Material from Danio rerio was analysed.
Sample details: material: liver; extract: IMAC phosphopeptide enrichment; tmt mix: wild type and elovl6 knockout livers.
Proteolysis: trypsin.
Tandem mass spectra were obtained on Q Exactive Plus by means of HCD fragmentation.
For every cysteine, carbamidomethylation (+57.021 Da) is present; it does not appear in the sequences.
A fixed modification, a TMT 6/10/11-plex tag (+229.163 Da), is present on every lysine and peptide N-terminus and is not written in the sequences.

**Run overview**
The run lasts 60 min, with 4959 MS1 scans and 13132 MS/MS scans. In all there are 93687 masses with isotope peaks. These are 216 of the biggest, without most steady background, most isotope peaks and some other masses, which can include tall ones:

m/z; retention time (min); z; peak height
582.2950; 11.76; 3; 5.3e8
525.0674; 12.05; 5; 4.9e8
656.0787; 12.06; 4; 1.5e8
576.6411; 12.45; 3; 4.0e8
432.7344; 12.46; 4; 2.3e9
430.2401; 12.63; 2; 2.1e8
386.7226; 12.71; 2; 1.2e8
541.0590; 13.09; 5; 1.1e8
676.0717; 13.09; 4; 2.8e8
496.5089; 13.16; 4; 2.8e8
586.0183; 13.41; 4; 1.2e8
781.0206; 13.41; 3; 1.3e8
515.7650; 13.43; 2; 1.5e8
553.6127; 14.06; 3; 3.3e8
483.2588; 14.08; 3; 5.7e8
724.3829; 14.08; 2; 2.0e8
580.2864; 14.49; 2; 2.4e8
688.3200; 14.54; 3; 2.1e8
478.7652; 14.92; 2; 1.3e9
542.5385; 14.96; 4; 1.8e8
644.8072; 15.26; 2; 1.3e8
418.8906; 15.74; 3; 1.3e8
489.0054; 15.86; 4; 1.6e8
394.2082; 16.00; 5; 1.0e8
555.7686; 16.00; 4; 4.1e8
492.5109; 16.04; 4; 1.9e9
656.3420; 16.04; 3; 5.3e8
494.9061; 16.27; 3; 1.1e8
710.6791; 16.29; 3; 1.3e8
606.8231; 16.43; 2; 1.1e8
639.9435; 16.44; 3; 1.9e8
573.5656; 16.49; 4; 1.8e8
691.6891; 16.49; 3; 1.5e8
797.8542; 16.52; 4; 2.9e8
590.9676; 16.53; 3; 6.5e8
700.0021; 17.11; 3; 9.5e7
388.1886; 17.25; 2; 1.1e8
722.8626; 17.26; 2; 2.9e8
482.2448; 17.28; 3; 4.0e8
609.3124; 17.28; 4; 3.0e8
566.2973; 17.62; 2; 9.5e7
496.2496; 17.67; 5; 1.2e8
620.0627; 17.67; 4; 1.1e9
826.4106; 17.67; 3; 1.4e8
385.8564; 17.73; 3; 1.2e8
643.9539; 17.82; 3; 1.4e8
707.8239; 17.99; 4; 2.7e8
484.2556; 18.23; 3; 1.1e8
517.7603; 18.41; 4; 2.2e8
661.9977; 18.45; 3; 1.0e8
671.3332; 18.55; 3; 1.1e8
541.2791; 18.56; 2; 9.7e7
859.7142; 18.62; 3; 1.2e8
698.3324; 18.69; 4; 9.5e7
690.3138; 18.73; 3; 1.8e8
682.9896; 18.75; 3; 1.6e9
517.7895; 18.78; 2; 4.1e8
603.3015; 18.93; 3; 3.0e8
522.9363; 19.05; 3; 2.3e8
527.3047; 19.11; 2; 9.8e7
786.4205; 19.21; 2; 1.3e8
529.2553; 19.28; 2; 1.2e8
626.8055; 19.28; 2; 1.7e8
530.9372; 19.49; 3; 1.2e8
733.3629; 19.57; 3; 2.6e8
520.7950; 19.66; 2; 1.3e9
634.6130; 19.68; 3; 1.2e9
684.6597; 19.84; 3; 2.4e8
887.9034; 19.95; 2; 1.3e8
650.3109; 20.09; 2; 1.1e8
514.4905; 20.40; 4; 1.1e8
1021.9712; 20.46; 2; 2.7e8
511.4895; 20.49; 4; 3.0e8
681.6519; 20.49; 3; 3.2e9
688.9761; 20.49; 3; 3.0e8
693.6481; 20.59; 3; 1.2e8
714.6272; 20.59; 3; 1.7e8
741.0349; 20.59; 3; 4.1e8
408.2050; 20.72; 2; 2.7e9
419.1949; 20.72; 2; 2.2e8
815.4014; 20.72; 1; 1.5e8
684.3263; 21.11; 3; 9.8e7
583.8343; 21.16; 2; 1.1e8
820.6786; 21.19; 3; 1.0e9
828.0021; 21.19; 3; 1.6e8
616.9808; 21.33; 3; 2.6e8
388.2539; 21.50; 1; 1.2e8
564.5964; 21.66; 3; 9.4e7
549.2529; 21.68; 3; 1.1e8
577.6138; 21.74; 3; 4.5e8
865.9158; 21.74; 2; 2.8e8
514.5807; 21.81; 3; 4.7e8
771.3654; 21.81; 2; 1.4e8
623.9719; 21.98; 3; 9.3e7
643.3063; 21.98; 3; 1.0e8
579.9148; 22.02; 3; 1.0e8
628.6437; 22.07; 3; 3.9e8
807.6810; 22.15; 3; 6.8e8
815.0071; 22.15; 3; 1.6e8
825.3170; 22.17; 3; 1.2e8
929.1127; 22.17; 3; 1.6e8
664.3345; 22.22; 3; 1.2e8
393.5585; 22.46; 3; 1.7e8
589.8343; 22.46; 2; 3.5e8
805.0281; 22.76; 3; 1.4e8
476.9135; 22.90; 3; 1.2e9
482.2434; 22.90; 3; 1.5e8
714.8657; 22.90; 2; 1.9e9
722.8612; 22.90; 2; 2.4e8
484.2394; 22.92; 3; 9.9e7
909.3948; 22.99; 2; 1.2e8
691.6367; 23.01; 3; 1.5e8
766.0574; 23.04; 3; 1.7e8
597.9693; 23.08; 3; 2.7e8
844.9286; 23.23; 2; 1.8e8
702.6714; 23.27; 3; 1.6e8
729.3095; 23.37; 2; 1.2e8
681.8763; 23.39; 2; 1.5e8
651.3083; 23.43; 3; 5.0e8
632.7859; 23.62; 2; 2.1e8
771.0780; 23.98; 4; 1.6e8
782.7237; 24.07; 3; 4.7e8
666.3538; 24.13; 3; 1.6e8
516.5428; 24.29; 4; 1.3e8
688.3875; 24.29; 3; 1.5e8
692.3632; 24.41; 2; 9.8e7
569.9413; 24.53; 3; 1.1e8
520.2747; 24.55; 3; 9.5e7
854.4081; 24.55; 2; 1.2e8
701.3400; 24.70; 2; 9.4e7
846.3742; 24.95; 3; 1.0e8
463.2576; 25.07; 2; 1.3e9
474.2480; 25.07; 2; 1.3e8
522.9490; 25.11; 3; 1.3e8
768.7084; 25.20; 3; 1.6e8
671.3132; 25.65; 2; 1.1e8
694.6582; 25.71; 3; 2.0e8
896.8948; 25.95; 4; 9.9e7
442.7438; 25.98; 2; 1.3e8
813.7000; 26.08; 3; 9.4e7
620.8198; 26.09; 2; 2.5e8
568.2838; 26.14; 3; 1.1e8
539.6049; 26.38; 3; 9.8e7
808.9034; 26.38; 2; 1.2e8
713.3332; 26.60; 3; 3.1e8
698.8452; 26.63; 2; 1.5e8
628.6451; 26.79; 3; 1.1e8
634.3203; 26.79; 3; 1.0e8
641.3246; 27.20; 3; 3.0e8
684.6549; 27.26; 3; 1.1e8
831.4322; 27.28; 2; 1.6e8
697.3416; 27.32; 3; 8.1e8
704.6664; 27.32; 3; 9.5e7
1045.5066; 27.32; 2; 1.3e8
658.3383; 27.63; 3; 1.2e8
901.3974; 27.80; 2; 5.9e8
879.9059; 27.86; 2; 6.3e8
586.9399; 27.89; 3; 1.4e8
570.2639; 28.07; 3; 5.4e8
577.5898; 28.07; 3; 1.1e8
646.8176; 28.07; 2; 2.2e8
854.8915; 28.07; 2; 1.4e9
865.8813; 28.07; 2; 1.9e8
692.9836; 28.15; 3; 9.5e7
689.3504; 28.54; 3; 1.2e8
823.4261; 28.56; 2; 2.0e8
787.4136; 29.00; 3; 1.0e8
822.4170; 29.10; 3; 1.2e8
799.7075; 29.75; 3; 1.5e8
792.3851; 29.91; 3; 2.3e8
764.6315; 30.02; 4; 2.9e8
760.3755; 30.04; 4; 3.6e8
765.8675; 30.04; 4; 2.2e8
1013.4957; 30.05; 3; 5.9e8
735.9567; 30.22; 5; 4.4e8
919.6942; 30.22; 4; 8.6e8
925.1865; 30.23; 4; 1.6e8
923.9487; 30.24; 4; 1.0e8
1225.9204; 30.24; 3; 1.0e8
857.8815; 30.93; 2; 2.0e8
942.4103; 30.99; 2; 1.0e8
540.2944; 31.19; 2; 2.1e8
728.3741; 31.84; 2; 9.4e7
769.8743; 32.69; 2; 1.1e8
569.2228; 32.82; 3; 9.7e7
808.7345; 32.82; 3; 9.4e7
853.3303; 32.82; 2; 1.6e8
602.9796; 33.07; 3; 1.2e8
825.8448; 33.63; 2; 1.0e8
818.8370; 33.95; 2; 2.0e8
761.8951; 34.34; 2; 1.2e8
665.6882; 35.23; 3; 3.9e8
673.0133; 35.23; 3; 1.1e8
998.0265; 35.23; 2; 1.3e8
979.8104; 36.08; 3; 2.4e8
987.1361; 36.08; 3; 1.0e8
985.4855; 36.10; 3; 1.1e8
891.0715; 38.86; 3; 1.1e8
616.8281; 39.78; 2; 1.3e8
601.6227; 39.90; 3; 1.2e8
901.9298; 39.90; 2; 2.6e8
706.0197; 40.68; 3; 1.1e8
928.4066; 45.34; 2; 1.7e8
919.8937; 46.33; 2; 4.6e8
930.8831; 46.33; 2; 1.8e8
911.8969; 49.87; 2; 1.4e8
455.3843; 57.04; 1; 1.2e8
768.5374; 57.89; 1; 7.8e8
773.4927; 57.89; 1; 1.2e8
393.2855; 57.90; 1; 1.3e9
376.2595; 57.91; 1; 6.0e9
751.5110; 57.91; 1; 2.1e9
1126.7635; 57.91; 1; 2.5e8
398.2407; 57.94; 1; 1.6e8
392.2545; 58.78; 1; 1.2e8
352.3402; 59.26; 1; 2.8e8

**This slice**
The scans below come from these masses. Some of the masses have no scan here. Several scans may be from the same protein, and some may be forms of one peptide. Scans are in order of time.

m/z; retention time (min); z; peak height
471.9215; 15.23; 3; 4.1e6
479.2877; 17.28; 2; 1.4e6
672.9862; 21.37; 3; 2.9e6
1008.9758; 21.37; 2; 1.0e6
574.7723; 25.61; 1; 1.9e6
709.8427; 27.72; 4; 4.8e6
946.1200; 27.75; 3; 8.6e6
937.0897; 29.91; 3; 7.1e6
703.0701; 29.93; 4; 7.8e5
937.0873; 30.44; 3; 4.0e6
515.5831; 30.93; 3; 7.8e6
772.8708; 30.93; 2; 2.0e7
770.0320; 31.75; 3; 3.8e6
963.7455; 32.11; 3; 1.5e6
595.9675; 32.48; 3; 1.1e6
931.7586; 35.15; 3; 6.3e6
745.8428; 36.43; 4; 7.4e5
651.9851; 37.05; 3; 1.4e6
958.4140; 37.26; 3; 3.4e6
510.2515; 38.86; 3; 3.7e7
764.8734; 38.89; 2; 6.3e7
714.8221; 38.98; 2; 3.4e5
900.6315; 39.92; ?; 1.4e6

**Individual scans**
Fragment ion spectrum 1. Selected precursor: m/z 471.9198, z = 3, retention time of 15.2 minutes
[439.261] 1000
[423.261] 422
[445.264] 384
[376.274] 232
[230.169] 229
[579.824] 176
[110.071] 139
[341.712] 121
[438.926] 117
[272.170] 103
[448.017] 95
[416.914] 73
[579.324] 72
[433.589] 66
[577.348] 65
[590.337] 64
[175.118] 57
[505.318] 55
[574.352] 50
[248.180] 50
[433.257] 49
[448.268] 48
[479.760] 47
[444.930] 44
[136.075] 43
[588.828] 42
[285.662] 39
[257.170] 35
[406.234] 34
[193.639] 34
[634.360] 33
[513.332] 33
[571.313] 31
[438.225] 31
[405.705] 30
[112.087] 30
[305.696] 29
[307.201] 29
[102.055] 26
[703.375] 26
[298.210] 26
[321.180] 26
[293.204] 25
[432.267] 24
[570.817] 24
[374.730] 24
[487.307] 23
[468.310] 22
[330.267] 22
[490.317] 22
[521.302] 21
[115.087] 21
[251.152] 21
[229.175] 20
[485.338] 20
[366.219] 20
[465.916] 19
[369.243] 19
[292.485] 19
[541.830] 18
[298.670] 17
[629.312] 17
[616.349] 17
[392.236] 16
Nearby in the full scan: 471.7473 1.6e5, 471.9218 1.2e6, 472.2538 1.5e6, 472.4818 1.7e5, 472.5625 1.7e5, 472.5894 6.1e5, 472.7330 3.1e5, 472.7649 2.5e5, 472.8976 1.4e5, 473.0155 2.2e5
Candidate peptides: {"RVQS[Phospho]EEK": "75%"}
Protein: Microtubule-associated serine/threonine-protein kinase 4 isoform X1 (mast4, A0AC58JM51), if the peptide is right
Matched peaks: 102.06 = immonium E | 112.09 = immonium R-NH3 | 193.64 = b1++ | 230.17 = whole tag | 307.20 = b3++ | 341.71 = b4-H3PO4++ | 376.27 = y1 | 406.23 = b5-H3PO4++ | 439.26 = p-H3PO4+++ | 465.92 = p-H2O+++ | 468.31 = b2-NH3 | 485.34 = b2 | 487.31 = y2-H2O | 505.32 = y2 | 616.35 = y3-H2O | 634.36 = y3 | 703.38 = y4-H3PO4

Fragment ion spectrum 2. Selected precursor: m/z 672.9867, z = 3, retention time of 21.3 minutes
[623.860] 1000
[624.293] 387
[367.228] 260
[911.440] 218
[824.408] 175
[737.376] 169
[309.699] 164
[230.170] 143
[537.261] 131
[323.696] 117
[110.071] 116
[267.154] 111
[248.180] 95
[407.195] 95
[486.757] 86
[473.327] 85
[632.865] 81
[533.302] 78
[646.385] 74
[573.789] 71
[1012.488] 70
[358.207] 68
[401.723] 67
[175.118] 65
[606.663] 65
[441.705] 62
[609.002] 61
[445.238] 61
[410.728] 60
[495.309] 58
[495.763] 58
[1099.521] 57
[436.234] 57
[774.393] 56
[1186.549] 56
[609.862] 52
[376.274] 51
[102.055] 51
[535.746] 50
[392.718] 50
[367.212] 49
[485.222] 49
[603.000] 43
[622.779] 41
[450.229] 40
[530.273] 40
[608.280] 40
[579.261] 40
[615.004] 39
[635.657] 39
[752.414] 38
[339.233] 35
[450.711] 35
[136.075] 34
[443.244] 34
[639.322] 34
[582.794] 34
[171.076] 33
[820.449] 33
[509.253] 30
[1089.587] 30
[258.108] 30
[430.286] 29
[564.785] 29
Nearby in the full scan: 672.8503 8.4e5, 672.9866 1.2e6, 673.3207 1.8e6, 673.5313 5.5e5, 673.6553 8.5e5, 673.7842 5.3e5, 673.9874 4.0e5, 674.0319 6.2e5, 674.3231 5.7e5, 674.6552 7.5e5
Candidate peptides: {"HPS[Phospho]ISSSTSSLSSTSSR": "99%"}
Protein: A-kinase anchor protein 13 isoform X1 (akap13, A0A8M3AWE0)
Matched peaks: 110.07 = immonium H | 175.12 = y1 | 230.17 = whole tag | 267.15 = b3-H3PO4++ | 323.70 = b4-H3PO4++ | 339.23 = a1 | 367.21 = b5-H3PO4++ | 367.23 = b1 | 407.20 = b5-H2O++ | 410.73 = b6-H3PO4++ | 450.23 = y4 | 450.71 = b6-H2O++ | 533.30 = b3-H3PO4 | 537.26 = y5 | 624.29 = y6 | 646.39 = b4-H3PO4 | 737.38 = y7 | 820.45 = b6-H3PO4 | 824.41 = y8 | 911.44 = y9 | 1012.49 = y10 | 1099.52 = y11 | 1186.55 = y12

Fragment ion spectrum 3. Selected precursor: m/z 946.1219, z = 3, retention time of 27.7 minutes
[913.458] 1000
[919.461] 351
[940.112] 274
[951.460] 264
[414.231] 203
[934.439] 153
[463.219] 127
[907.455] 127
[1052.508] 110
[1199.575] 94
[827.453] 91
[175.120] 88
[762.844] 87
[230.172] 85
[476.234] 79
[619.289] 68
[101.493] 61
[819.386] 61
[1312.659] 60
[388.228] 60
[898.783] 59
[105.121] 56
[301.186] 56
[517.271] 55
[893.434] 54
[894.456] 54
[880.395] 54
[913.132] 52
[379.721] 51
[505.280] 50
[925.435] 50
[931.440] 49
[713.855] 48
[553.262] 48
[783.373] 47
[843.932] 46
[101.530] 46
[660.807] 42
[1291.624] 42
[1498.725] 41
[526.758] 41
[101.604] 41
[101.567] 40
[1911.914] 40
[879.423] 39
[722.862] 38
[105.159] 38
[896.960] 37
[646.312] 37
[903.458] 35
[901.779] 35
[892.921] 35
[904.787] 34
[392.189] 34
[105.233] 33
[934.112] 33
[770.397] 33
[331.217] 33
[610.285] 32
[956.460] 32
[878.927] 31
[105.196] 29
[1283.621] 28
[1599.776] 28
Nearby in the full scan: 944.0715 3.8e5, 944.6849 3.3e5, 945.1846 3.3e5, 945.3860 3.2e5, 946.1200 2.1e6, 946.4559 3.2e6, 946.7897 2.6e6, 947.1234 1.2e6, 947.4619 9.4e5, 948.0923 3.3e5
Candidate peptides: {"TSSPRS[Phospho]PTNTGELFTPAHEENVR": "99%"}
Protein: Mapk-regulated corepressor-interacting protein 1 (mcrip1, Q0P4B9)
Matched peaks: 175.12 = y1 | 331.22 = b1 | 379.72 = b5++ | 388.23 = y3 | 392.19 = y6++ | 414.23 = b6-H3PO4++ | 463.22 = b6++ | 476.23 = y8++ | 505.28 = b3 | 517.27 = y4 | 526.76 = y9++ | 553.26 = b8-H2O++ | 610.29 = b9-H2O++ | 619.29 = b9++ | 646.31 = y5 | 660.81 = b10-H2O++ | 713.86 = b12-H3PO4++ | 762.84 = b12++ | 770.40 = b13-H3PO4++ | 783.37 = y6 | 819.39 = b13++ | 827.45 = b6-H3PO4 | 843.93 = b14-H3PO4++ | 892.92 = b14++ | 894.46 = b15-H3PO4++ | 913.46 = p-H3PO4+++ | 925.44 = b6 | 934.44 = y8-NH3 | 940.11 = p-H2O+++ | 951.46 = y8 | 956.46 = y17++ | 1052.51 = y9 | 1199.58 = y10 | 1312.66 = y11 | 1498.73 = y13 | 1599.78 = y14 | 1911.91 = y17

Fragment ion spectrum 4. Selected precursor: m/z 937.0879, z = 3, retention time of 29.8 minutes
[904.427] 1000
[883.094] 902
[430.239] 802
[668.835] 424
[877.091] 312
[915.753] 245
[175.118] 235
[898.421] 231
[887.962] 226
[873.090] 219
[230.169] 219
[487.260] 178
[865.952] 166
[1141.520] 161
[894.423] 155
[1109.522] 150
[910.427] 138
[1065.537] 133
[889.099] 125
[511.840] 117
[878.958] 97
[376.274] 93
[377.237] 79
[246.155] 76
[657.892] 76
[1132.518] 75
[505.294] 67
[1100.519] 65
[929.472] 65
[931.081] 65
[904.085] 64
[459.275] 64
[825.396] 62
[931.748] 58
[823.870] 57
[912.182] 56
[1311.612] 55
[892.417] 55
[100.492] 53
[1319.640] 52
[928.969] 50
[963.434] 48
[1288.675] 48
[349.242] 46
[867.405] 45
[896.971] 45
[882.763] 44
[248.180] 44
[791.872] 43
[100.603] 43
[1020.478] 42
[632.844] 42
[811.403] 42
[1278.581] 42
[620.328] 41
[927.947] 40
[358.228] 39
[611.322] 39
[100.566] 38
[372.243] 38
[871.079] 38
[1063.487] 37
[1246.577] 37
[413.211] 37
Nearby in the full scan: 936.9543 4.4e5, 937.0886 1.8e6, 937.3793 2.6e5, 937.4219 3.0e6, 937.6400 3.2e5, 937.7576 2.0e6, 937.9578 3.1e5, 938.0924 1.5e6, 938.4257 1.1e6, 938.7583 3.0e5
Candidate peptides: {"FQSTGSLDRDPSEM[Oxidation]ELSSS[Phospho]PSAR": "85%", "FQSTGSLDRDPSEM[Oxidation]ELS[Phospho]SSPSAR": "5%", "FQSTGSLDRDPSEM[Oxidation]ELSS[Phospho]SPSAR": "5%"}
The fragments leave the site open.
Protein: A-kinase anchor protein 13 isoform X1 (akap13, A0A8M3AWE0)
Matched peaks (best match): 175.12 = y1 | 230.17 = whole tag | 246.16 = y2 | 349.24 = a1 | 377.24 = b1 | 413.21 = y4-NH3 | 430.24 = y4 | 505.29 = b2 | 611.32 = b9++ | 668.84 = b10++ | 823.87 = y15-H3PO4++ | 825.40 = b13++ | 904.43 = p-H3PO4+++ | 915.75 = p-CH4SO+++ | 931.08 = p-H2O+++ | 963.43 = b15++ | 1063.49 = b17++ | 1065.54 = b8 | 1141.52 = b19-H3PO4++ | 1319.64 = b10-NH3

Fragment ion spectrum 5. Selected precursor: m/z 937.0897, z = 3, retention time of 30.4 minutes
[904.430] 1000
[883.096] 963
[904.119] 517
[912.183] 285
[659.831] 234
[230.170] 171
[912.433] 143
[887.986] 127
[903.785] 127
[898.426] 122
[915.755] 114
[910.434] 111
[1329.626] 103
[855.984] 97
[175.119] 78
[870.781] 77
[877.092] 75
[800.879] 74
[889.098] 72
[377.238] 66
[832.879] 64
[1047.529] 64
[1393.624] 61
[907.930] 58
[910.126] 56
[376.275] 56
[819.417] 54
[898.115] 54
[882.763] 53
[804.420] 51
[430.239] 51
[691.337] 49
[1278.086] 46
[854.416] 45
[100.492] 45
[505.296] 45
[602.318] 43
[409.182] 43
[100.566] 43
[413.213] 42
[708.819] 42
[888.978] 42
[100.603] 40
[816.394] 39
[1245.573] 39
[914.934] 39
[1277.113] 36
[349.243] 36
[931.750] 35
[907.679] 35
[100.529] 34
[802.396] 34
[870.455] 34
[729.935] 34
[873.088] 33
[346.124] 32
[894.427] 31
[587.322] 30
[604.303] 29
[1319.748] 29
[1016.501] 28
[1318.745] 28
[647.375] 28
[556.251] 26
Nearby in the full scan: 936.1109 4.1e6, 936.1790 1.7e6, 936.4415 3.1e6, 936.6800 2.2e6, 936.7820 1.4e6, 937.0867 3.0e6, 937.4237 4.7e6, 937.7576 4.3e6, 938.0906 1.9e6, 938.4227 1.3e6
Candidate peptides: {"FQS[Phospho]TGSLDRDPSEM[Oxidation]ELSSSPSAR": "50%", "FQSTGS[Phospho]LDRDPSEM[Oxidation]ELSSSPSAR": "35%", "FQST[Phospho]GSLDRDPSEM[Oxidation]ELSSSPSAR": "15%"}
The fragments leave the site open.
Protein: A-kinase anchor protein 13 isoform X1 (akap13, A0A8M3AWE0)
Matched peaks (best match): 175.12 = y1 | 230.17 = whole tag | 349.24 = a1 | 377.24 = b1 | 413.21 = y4-NH3 | 430.24 = y4 | 505.30 = b2 | 602.32 = b9-H3PO4++ | 604.30 = y6 | 659.83 = b10-H3PO4++ | 691.34 = y7 | 708.82 = b10++ | 800.88 = y15-CH4SO++ | 804.42 = y8 | 816.39 = b13-H3PO4++ | 819.42 = b6-H3PO4 | 832.88 = y15++ | 904.43 = p-H3PO4+++ | 915.76 = p-CH4SO+++ | 1016.50 = y10-CH4SO | 1047.53 = b8-H3PO4 | 1329.63 = y13-CH4SO | 1393.62 = y13

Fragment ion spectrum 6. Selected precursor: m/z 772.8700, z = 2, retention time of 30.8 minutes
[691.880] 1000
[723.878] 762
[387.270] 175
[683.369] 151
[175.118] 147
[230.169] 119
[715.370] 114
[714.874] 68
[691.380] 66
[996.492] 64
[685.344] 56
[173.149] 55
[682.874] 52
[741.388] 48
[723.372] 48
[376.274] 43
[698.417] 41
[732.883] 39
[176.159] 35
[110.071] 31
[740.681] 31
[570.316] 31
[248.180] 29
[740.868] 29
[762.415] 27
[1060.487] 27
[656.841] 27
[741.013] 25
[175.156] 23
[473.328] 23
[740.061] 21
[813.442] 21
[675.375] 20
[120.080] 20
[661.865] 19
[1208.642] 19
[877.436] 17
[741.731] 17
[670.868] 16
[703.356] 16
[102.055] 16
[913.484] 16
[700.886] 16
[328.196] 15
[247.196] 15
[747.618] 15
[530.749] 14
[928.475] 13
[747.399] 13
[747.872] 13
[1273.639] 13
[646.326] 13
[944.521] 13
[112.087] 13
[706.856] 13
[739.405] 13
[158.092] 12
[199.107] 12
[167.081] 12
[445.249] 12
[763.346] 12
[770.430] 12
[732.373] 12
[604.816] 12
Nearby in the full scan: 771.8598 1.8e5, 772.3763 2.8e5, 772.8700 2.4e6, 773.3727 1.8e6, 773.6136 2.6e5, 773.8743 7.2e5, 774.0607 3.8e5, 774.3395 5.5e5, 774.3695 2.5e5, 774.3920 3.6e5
Candidate peptides: {"S[Phospho]RDDLM[Oxidation]DLVR": "90%"}
Protein: Lipolysis-stimulated lipoprotein receptor (lsr, A0A0R4IPT5)
Matched peaks: 112.09 = immonium R-NH3 | 158.09 = y1-NH3 | 175.12 = y1 | 230.17 = whole tag | 387.27 = y3 | 530.75 = b7-H3PO4++ | 570.32 = b3-H3PO4 | 685.34 = b4-H3PO4 | 698.42 = y6-CH4SO | 723.88 = p-H3PO4++ | 740.87 = p-CH4SO++ | 762.42 = y6 | 813.44 = y7-CH4SO | 877.44 = y7 | 928.48 = y8-CH4SO | 1060.49 = b7-H3PO4

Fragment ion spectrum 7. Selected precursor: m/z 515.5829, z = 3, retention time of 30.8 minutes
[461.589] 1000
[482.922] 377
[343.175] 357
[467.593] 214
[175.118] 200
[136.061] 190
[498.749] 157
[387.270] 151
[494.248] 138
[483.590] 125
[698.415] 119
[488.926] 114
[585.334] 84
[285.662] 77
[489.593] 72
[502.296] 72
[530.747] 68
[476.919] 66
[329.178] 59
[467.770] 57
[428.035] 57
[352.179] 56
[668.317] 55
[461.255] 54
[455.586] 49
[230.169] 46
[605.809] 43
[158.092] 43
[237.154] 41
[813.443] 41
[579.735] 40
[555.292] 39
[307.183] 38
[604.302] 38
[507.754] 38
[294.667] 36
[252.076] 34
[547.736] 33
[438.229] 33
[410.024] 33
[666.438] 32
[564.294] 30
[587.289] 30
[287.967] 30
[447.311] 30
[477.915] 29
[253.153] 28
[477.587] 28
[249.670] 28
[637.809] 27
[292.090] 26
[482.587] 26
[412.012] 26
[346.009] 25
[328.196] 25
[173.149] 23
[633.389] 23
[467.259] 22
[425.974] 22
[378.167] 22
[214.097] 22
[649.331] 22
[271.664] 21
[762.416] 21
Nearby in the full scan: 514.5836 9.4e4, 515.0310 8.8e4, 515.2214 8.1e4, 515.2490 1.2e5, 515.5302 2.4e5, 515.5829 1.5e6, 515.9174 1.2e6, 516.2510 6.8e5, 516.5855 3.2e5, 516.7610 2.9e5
Same neutral mass as scan 6, in a different charge state and at about the same time. Shared peaks include that scan's y1, y3 and y6.
Candidate peptides: {"S[Phospho]RDDLM[Oxidation]DLVR": "99%"}
Protein: Lipolysis-stimulated lipoprotein receptor (lsr, A0A0R4IPT5)
Matched peaks: 158.09 = y1-NH3 | 175.12 = y1 | 230.17 = whole tag | 285.66 = b3-H3PO4++ | 343.18 = b4-H3PO4++ | 387.27 = y3 | 482.92 = p-H3PO4+++ | 494.25 = p-CH4SO+++ | 502.30 = y4 | 530.75 = b7-H3PO4++ | 579.74 = b7++ | 585.33 = y5-CH4SO | 587.29 = b8-H3PO4++ | 649.33 = y5 | 698.42 = y6-CH4SO | 762.42 = y6 | 813.44 = y7-CH4SO

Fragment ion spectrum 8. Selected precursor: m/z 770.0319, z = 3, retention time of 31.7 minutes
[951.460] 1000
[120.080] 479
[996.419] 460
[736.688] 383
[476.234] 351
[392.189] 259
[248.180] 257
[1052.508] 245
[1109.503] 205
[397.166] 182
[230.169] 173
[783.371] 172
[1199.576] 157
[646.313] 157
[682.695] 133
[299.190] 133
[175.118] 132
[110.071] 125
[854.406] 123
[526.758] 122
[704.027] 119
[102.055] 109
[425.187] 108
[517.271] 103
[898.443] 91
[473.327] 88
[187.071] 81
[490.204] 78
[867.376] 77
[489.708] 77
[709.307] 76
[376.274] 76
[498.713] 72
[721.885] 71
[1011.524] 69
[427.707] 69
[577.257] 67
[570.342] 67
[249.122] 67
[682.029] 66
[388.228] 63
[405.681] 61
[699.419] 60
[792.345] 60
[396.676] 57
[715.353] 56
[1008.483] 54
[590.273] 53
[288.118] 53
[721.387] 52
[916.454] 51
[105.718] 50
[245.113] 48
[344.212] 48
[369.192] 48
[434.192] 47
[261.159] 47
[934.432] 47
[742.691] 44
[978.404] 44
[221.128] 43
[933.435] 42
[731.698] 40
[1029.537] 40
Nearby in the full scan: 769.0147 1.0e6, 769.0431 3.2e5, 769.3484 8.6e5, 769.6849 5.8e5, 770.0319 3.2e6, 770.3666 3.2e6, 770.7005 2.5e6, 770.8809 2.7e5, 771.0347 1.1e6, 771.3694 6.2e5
Against scan 3, the neutral mass is about 528.27 Da lighter. Shared peaks include scan 3's y5, y6, y6++, y8, y8++, y9, y9++ and y10. Shifted by that mass: scan 3's b6 to 397.17 (b1 here).
Candidate peptides: {"S[Phospho]PTNTGELFTPAHEENVR": "99%"}
Protein: Mapk-regulated corepressor-interacting protein 1 (mcrip1, Q0P4B9)
Matched peaks: 102.06 = immonium E | 110.07 = immonium H | 120.08 = immonium F | 175.12 = y1 | 187.07 = internal GE | 221.13 = internal FT-CO | 230.17 = whole tag | 249.12 = internal FT | 261.16 = internal LF | 288.12 = internal TGE | 388.23 = y3 | 392.19 = y6++ | 397.17 = b1 | 427.71 = y7++ | 476.23 = y8++ | 517.27 = y4 | 526.76 = y9++ | 577.26 = b3-H2O | 646.31 = y5 | 709.31 = b4 | 783.37 = y6 | 792.35 = b5-H2O | 854.41 = y7 | 867.38 = b6 | 898.44 = b7-H3PO4 | 934.43 = y8-NH3 | 951.46 = y8 | 978.40 = b7-H2O | 996.42 = b7 | 1011.52 = b8-H3PO4 | 1052.51 = y9 | 1109.50 = b8 | 1199.58 = y10

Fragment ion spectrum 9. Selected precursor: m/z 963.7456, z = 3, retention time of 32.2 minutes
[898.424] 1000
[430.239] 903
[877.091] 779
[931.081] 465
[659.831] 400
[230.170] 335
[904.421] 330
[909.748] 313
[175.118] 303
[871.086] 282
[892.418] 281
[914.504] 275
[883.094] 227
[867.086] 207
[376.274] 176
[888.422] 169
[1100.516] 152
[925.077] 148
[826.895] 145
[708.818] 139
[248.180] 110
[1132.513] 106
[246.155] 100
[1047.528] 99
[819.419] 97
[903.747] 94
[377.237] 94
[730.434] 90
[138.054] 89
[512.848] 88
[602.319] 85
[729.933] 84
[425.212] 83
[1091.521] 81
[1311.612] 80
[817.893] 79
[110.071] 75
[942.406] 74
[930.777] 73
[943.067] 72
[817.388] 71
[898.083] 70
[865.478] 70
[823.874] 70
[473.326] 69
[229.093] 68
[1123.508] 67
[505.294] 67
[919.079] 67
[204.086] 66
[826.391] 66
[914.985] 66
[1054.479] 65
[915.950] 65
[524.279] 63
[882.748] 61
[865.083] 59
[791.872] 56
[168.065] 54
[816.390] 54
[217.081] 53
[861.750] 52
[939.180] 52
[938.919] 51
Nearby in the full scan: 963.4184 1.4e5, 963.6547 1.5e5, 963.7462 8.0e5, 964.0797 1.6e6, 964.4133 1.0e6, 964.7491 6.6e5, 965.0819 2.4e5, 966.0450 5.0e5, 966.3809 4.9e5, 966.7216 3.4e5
Candidate peptides: {"FQS[Phospho]TGSLDRDPSEM[Oxidation]ELSSS[Phospho]PSAR": "40%", "FQSTGS[Phospho]LDRDPSEM[Oxidation]ELSSS[Phospho]PSAR": "20%", "FQST[Phospho]GSLDRDPSEM[Oxidation]ELSSS[Phospho]PSAR": "15%", "FQS[Phospho]TGSLDRDPSEM[Oxidation]ELS[Phospho]SSPSAR": "5%"}
The fragments leave the site open.
Protein: A-kinase anchor protein 13 isoform X1 (akap13, A0A8M3AWE0), if the peptide is right
Matched peaks (best match): 175.12 = y1 | 230.17 = whole tag | 246.16 = y2 | 377.24 = b1 | 430.24 = y4 | 505.29 = b2 | 602.32 = b9-H3PO4++ | 659.83 = b10-H3PO4++ | 708.82 = b10++ | 816.39 = b13-H3PO4++ | 819.42 = b6-H3PO4 | 823.87 = y15-H3PO4++ | 931.08 = p-H3PO4+++ | 942.41 = p-CH4SO+++ | 1047.53 = b8-H3PO4

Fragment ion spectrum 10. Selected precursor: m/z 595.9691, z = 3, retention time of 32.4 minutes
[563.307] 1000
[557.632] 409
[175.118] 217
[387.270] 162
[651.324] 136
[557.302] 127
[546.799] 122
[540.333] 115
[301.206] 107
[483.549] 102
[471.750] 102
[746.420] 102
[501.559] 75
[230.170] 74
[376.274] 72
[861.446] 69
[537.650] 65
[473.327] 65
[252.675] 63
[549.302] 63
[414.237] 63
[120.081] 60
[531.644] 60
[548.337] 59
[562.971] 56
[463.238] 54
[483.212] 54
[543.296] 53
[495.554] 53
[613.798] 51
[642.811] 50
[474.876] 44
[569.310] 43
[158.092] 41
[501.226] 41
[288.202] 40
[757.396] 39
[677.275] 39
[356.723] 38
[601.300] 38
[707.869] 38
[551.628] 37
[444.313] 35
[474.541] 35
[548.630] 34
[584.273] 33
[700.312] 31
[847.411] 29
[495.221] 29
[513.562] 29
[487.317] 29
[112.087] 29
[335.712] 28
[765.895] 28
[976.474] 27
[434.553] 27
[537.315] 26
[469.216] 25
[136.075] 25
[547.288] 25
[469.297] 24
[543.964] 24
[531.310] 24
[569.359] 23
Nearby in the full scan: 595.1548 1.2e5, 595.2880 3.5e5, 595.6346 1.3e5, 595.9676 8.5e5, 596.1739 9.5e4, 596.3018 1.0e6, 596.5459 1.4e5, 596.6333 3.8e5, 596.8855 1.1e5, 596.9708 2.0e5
Compared with scan 7, this peptide measures about 241.16 Da heavier. Recurring here: that scan's y1 and y3. Moved by the same mass, divided by the ion's charge: that scan's b7++ to 700.31 (b9++ here).
Candidate peptides: {"TRS[Phospho]RDDLMDLVR": "98%"}
Protein: Lipolysis-stimulated lipoprotein receptor (lsr, A0A0R4IPT5)
Matched peaks: 112.09 = immonium R-NH3 | 158.09 = y1-NH3 | 175.12 = y1 | 230.17 = whole tag | 356.72 = b4-H3PO4++ | 387.27 = y3 | 414.24 = b5-H3PO4++ | 471.75 = b6-H3PO4++ | 487.32 = b2 | 563.31 = p-H3PO4+++ | 601.30 = y10-H3PO4++ | 651.32 = b9-H3PO4++ | 700.31 = b9++ | 707.87 = b10-H3PO4++ | 746.42 = y6 | 757.40 = b11-H3PO4++ | 861.45 = y7 | 976.47 = y8

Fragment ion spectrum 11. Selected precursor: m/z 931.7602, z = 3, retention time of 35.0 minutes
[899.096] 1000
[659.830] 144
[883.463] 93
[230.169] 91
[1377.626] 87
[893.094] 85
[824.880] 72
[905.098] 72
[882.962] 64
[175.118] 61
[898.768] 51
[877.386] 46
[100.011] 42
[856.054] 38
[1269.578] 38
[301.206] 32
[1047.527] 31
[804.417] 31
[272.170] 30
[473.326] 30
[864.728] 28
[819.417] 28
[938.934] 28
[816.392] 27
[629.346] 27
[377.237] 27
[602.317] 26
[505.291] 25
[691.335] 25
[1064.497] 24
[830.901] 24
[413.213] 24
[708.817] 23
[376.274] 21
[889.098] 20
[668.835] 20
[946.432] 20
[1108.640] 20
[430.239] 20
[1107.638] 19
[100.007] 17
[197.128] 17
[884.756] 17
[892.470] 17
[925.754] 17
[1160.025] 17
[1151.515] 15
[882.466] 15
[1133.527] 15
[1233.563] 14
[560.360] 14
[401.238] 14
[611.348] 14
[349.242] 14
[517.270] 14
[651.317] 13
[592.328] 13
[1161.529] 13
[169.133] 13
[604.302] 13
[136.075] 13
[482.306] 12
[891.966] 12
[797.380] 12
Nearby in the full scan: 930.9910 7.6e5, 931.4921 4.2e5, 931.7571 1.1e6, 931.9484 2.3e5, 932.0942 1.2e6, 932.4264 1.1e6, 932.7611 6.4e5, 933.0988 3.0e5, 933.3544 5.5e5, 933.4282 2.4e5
Relative to scan 4, the neutral mass is about 15.98 Da lighter. Shared peaks include that scan's b1, b2, y1 and y4.
Candidate peptides: {"FQSTGS[Phospho]LDRDPSEMELSSSPSAR": "55%", "FQST[Phospho]GSLDRDPSEMELSSSPSAR": "40%"}
The fragments leave the site open.
Protein: A-kinase anchor protein 13 isoform X1 (akap13, A0A8M3AWE0)
Matched peaks (best match): 175.12 = y1 | 230.17 = whole tag | 349.24 = a1 | 377.24 = b1 | 413.21 = y4-NH3 | 430.24 = y4 | 505.29 = b2 | 517.27 = y5 | 592.33 = b3 | 602.32 = b9-H3PO4++ | 604.30 = y6 | 659.83 = b10-H3PO4++ | 691.34 = y7 | 708.82 = b10++ | 804.42 = y8 | 816.39 = b13-H3PO4++ | 819.42 = b6-H3PO4 | 824.88 = y15++ | 899.10 = p-H3PO4+++ | 925.75 = p-H2O+++ | 938.93 = y17++ | 946.43 = b15-H3PO4++ | 1047.53 = b8-H3PO4 | 1064.50 = y10 | 1133.53 = b19-H3PO4++ | 1160.03 = y22-H3PO4++ | 1377.63 = y13

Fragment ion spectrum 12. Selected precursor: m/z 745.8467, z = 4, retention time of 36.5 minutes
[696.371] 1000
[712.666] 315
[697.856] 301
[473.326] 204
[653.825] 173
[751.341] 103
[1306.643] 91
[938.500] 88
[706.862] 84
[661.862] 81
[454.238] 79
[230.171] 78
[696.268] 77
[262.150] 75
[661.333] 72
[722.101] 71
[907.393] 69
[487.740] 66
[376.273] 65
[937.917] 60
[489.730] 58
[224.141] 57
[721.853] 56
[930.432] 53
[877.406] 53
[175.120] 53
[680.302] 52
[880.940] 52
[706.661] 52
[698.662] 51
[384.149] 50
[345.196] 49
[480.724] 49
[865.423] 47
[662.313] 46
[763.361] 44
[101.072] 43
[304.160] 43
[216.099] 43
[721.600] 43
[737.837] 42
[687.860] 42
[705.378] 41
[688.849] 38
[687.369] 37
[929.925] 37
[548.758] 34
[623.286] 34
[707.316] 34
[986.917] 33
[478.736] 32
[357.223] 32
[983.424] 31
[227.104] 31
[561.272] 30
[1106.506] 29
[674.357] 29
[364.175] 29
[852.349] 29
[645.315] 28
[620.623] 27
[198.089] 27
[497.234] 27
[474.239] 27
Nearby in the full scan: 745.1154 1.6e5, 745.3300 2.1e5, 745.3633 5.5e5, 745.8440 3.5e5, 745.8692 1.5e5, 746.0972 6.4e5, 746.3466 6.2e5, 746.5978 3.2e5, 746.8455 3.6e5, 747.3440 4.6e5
Candidate peptides: {"DYDGAS[Phospho]SIGQGSQVPLLQEHDAGGNR": "35%", "DYDGASS[Phospho]IGQGSQVPLLQEHDAGGNR": "35%", "DYDGASSIGQGS[Phospho]QVPLLQEHDAGGNR": "20%"}
The fragments leave the site open.
Protein: Lipolysis-stimulated lipoprotein receptor (lsr, A0A0R4IPT5)
Matched peaks (best match): 175.12 = y1 | 230.17 = whole tag | 345.20 = b1 | 474.24 = y5 | 548.76 = y10++ | 623.29 = b3 | 645.32 = y12-NH3++ | 653.83 = y12++ | 680.30 = b4 | 751.34 = b5 | 907.39 = b7-H3PO4 | 983.42 = y9 | 1106.51 = y21-H2O++ | 1306.64 = y12

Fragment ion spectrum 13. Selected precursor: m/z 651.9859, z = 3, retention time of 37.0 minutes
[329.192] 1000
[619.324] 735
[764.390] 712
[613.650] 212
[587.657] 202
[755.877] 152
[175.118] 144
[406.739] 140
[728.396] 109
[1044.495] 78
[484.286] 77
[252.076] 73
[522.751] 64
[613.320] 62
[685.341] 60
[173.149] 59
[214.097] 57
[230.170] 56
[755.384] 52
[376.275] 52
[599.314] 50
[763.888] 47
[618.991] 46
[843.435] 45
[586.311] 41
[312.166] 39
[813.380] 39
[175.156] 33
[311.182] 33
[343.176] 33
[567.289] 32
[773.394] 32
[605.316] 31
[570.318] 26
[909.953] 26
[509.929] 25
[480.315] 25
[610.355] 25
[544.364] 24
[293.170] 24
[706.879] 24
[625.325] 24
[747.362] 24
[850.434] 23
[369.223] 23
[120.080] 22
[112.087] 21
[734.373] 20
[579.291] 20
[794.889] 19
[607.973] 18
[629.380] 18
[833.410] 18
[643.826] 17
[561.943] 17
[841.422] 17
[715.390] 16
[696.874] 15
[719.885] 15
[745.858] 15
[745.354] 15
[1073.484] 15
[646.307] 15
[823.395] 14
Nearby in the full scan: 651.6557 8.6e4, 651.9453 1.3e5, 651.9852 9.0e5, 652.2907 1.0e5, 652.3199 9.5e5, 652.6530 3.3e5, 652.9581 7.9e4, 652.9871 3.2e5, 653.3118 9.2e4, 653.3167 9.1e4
Candidate peptides: {"S[Phospho]RDDLMDLVRDPGR": "98%"}
Protein: Lipolysis-stimulated lipoprotein receptor (lsr, A0A0R4IPT5)
Matched peaks: 112.09 = immonium R-NH3 | 175.12 = y1 | 214.10 = y4-NH3++ | 230.17 = whole tag | 311.18 = y3-H2O | 312.17 = y3-NH3 | 329.19 = y3 | 343.18 = b4-H3PO4++ | 406.74 = y7++ | 484.29 = internal DLVR | 522.75 = b7-H3PO4++ | 570.32 = b3-H3PO4 | 579.29 = b8-H3PO4++ | 586.31 = y10++ | 619.32 = p-H3PO4+++ | 643.83 = y11++ | 646.31 = p-NH3+++ | 685.34 = b4-H3PO4 | 706.88 = b10-H3PO4++ | 764.39 = b11-H3PO4++ | 813.38 = b11++ | 841.42 = b13-H3PO4++ | 1044.50 = b7-H3PO4

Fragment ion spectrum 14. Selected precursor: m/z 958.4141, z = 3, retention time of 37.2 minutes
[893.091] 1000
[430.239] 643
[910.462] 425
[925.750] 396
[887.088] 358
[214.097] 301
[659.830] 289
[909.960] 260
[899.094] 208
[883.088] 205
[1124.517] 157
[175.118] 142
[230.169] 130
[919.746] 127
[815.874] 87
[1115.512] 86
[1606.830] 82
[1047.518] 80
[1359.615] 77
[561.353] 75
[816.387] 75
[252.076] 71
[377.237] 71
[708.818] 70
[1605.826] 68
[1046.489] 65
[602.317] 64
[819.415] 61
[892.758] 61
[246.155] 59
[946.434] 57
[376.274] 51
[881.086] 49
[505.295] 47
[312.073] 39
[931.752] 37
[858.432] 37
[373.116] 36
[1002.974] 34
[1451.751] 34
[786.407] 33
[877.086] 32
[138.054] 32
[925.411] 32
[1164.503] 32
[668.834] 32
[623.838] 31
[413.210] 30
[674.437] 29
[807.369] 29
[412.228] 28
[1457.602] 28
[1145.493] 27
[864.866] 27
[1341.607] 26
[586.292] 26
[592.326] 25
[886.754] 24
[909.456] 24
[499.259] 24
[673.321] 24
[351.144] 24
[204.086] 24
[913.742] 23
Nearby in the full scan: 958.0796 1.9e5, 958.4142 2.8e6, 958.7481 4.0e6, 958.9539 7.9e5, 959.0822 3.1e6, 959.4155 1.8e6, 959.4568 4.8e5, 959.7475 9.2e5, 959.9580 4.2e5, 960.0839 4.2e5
Relative to scan 4, this peptide measures about 63.98 Da heavier. Recurring here: scan 4's b1, b2, y1, y2 and y4.
Candidate peptides: {"FQSTGS[Phospho]LDRDPSEMELSSS[Phospho]PSAR": "50%", "FQST[Phospho]GSLDRDPSEMELSSS[Phospho]PSAR": "40%"}
The fragments leave the site open.
Protein: A-kinase anchor protein 13 isoform X1 (akap13, A0A8M3AWE0)
Matched peaks (best match): 175.12 = y1 | 230.17 = whole tag | 246.16 = y2 | 377.24 = b1 | 412.23 = y4-H2O | 413.21 = y4-NH3 | 430.24 = y4 | 499.26 = y5-H3PO4 | 505.30 = b2 | 586.29 = y6-H3PO4 | 592.33 = b3 | 602.32 = b9-H3PO4++ | 659.83 = b10-H3PO4++ | 673.32 = y7-H3PO4 | 708.82 = b10++ | 786.41 = y8-H3PO4 | 815.87 = y15-H3PO4++ | 816.39 = b13-H3PO4++ | 819.42 = b6-H3PO4 | 864.87 = y15++ | 925.75 = p-H3PO4+++ | 946.43 = b15-H3PO4++ | 1002.97 = b16-H3PO4++ | 1046.49 = y10-H3PO4 | 1047.52 = b8-H3PO4 | 1145.49 = b8 | 1359.62 = y13-H3PO4 | 1457.60 = y13

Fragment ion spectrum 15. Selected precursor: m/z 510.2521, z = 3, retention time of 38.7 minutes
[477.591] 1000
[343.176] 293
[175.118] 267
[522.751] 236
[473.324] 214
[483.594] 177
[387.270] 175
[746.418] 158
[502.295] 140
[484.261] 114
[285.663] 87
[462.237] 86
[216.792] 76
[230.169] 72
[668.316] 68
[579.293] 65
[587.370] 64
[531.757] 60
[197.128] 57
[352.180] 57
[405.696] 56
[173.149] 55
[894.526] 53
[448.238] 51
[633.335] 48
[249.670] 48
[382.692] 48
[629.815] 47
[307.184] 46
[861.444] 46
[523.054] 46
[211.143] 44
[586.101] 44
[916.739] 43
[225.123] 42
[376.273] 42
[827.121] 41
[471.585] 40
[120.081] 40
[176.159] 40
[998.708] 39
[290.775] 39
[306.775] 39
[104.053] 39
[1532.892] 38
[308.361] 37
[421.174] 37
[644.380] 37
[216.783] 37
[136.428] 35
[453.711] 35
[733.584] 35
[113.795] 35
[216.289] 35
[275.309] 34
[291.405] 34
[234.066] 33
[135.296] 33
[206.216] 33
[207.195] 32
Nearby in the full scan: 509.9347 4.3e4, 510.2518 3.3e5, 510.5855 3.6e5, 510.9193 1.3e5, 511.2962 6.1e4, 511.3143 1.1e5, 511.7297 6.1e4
Against scan 6, the neutral mass is about 15.99 Da lighter. The peaks in common include scan 6's y1 and y3. Moved by the same mass: scan 6's y6 to 746.42, y7 to 861.44.
Candidate peptides: {"S[Phospho]RDDLMDLVR": "99%"}
Protein: Lipolysis-stimulated lipoprotein receptor (lsr, A0A0R4IPT5)
Matched peaks: 104.05 = immonium M | 175.12 = y1 | 230.17 = whole tag | 285.66 = b3-H3PO4++ | 343.18 = b4-H3PO4++ | 387.27 = y3 | 477.59 = p-H3PO4+++ | 502.30 = y4 | 522.75 = b7-H3PO4++ | 579.29 = b8-H3PO4++ | 633.34 = y5 | 746.42 = y6 | 861.44 = y7

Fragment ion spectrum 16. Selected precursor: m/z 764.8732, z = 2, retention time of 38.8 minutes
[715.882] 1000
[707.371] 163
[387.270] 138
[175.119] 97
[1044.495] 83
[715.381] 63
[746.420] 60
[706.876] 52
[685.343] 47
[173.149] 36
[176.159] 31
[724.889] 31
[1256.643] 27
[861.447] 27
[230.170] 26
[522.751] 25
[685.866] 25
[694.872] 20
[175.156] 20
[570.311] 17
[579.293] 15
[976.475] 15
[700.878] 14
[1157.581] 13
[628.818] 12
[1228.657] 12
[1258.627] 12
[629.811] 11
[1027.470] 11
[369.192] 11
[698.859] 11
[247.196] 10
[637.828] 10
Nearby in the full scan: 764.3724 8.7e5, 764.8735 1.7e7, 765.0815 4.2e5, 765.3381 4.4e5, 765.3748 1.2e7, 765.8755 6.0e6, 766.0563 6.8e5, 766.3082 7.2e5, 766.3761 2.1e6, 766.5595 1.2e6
The same neutral mass as scan 15, in a different charge state and at about the same time. The peaks in common include that scan's y1, y3, y6 and y7.
Candidate peptides: {"S[Phospho]RDDLMDLVR": "99%"}
Protein: Lipolysis-stimulated lipoprotein receptor (lsr, A0A0R4IPT5)
Matched peaks: 175.12 = y1 | 230.17 = whole tag | 387.27 = y3 | 522.75 = b7-H3PO4++ | 579.29 = b8-H3PO4++ | 685.34 = b4-H3PO4 | 715.88 = p-H3PO4++ | 746.42 = y6 | 861.45 = y7 | 976.48 = y8 | 1044.50 = b7-H3PO4 | 1157.58 = b8-H3PO4 | 1256.64 = b9-H3PO4

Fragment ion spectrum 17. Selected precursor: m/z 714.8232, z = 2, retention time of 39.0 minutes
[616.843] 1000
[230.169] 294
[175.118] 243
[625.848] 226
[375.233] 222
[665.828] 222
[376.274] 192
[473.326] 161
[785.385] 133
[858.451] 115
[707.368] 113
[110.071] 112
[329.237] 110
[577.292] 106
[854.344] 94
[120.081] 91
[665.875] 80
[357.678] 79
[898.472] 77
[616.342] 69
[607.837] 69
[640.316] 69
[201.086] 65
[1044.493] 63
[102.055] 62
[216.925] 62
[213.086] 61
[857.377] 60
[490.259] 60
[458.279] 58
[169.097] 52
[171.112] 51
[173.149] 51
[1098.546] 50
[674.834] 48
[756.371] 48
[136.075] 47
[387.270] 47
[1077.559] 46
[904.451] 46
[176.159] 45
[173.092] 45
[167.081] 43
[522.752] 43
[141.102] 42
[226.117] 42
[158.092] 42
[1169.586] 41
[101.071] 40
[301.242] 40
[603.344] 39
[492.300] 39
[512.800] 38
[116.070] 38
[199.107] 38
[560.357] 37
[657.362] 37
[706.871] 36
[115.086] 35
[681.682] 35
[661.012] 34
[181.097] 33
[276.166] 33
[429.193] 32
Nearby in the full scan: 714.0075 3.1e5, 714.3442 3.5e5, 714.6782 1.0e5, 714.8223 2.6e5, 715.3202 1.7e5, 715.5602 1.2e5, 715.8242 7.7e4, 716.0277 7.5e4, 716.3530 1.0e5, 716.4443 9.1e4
Candidate peptides: {"VYS[Phospho]S[Phospho]LDLSR": "75%", "VY[Phospho]S[Phospho]SLDLSR": "15%", "VY[Phospho]SS[Phospho]LDLSR": "10%"}
The fragments leave the site open.
Protein: Microtubule-associated serine/threonine-protein kinase 4 isoform X1 (mast4, A0AC58JM51)
Matched peaks (best match): 136.08 = immonium Y | 158.09 = y1-NH3 | 175.12 = y1 | 230.17 = whole tag | 301.24 = a1 | 329.24 = b1 | 375.23 = y3 | 490.26 = y4 | 492.30 = b2 | 603.34 = y5 | 665.83 = p-H3PO4++

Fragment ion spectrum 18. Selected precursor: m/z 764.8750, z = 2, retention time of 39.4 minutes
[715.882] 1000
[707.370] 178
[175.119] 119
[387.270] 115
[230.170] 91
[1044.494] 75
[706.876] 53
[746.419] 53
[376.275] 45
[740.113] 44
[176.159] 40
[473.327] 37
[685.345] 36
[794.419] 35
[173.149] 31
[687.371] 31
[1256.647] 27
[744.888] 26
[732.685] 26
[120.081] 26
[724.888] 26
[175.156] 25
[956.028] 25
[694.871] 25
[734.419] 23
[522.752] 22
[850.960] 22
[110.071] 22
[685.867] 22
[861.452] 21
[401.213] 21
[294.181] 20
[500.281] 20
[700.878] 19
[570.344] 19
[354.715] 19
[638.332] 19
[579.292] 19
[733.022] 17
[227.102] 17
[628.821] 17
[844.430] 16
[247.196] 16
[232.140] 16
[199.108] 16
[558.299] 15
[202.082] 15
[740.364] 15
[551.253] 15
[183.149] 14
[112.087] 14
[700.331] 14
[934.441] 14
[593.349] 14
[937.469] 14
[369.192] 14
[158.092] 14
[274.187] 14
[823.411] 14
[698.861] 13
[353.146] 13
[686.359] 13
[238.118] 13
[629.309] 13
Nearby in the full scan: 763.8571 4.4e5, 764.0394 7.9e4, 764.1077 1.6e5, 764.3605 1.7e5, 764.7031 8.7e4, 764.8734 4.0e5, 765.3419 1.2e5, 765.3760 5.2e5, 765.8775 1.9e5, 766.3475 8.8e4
Same neutral mass as scan 15, at another charge. Recurring here: that scan's y1, y3, y6 and y7.
Candidate peptides: {"S[Phospho]RDDLMDLVR": "99%"}
Protein: Lipolysis-stimulated lipoprotein receptor (lsr, A0A0R4IPT5)
Matched peaks: 112.09 = immonium R-NH3 | 158.09 = y1-NH3 | 175.12 = y1 | 230.17 = whole tag | 274.19 = y2 | 387.27 = y3 | 522.75 = b7-H3PO4++ | 579.29 = b8-H3PO4++ | 628.82 = b9-H3PO4++ | 685.35 = b4-H3PO4 | 715.88 = p-H3PO4++ | 746.42 = y6 | 844.43 = y7-NH3 | 861.45 = y7 | 1044.49 = b7-H3PO4 | 1256.65 = b9-H3PO4

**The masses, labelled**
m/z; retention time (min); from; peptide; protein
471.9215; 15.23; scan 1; RVQS[Phospho]EEK (uncertain); mast4, if the peptide is right
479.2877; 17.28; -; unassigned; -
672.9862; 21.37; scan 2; HPS[Phospho]ISSSTSSLSSTSSR; akap13
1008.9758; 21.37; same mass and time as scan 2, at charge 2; HPS[Phospho]ISSSTSSLSSTSSR; akap13
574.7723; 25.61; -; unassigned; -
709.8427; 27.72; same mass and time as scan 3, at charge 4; TSSPRS[Phospho]PTNTGELFTPAHEENVR; mcrip1
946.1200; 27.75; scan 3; TSSPRS[Phospho]PTNTGELFTPAHEENVR; mcrip1
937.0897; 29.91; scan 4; FQSTGSLDRDPSEM[Oxidation]ELSSS[Phospho]PSAR (site uncertain); akap13
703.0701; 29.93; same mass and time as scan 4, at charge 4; FQSTGSLDRDPSEM[Oxidation]ELSSS[Phospho]PSAR (site uncertain); akap13
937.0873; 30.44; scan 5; FQS[Phospho]TGSLDRDPSEM[Oxidation]ELSSSPSAR (site uncertain); akap13
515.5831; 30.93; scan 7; S[Phospho]RDDLM[Oxidation]DLVR; lsr
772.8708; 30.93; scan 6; S[Phospho]RDDLM[Oxidation]DLVR; lsr
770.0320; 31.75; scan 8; S[Phospho]PTNTGELFTPAHEENVR; mcrip1
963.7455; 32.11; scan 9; FQS[Phospho]TGSLDRDPSEM[Oxidation]ELSSS[Phospho]PSAR (only a guess); akap13, if the peptide is right
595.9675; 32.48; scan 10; TRS[Phospho]RDDLMDLVR; lsr
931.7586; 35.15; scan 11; FQSTGS[Phospho]LDRDPSEMELSSSPSAR (site uncertain); akap13
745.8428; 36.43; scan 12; DYDGAS[Phospho]SIGQGSQVPLLQEHDAGGNR (site uncertain); lsr
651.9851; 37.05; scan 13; S[Phospho]RDDLMDLVRDPGR; lsr
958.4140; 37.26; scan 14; FQSTGS[Phospho]LDRDPSEMELSSS[Phospho]PSAR (site uncertain); akap13
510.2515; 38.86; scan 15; S[Phospho]RDDLMDLVR; lsr
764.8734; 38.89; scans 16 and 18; S[Phospho]RDDLMDLVR; lsr
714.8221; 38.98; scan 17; VYS[Phospho]S[Phospho]LDLSR (site uncertain); mast4
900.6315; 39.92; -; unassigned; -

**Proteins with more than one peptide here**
- Scans 2, 4, 5, 11 and 14: 2 peptides of A-kinase anchor protein 13 isoform X1 (akap13, A0A8M3AWE0). These scans cover residues 2299-2315 and 2448-2470 of its 2553 residues. Scan 9 may belong here too.
- Scans 3 and 8: 2 peptides of Mapk-regulated corepressor-interacting protein 1 (mcrip1, Q0P4B9). These scans cover residues 15-37 of its 97 residues.
- Scans 6, 7, 10, 12, 13, 15, 16 and 18: 4 peptides of Lipolysis-stimulated lipoprotein receptor (lsr, A0A0R4IPT5). These scans cover residues 290-315 and 498-513 of its 618 residues.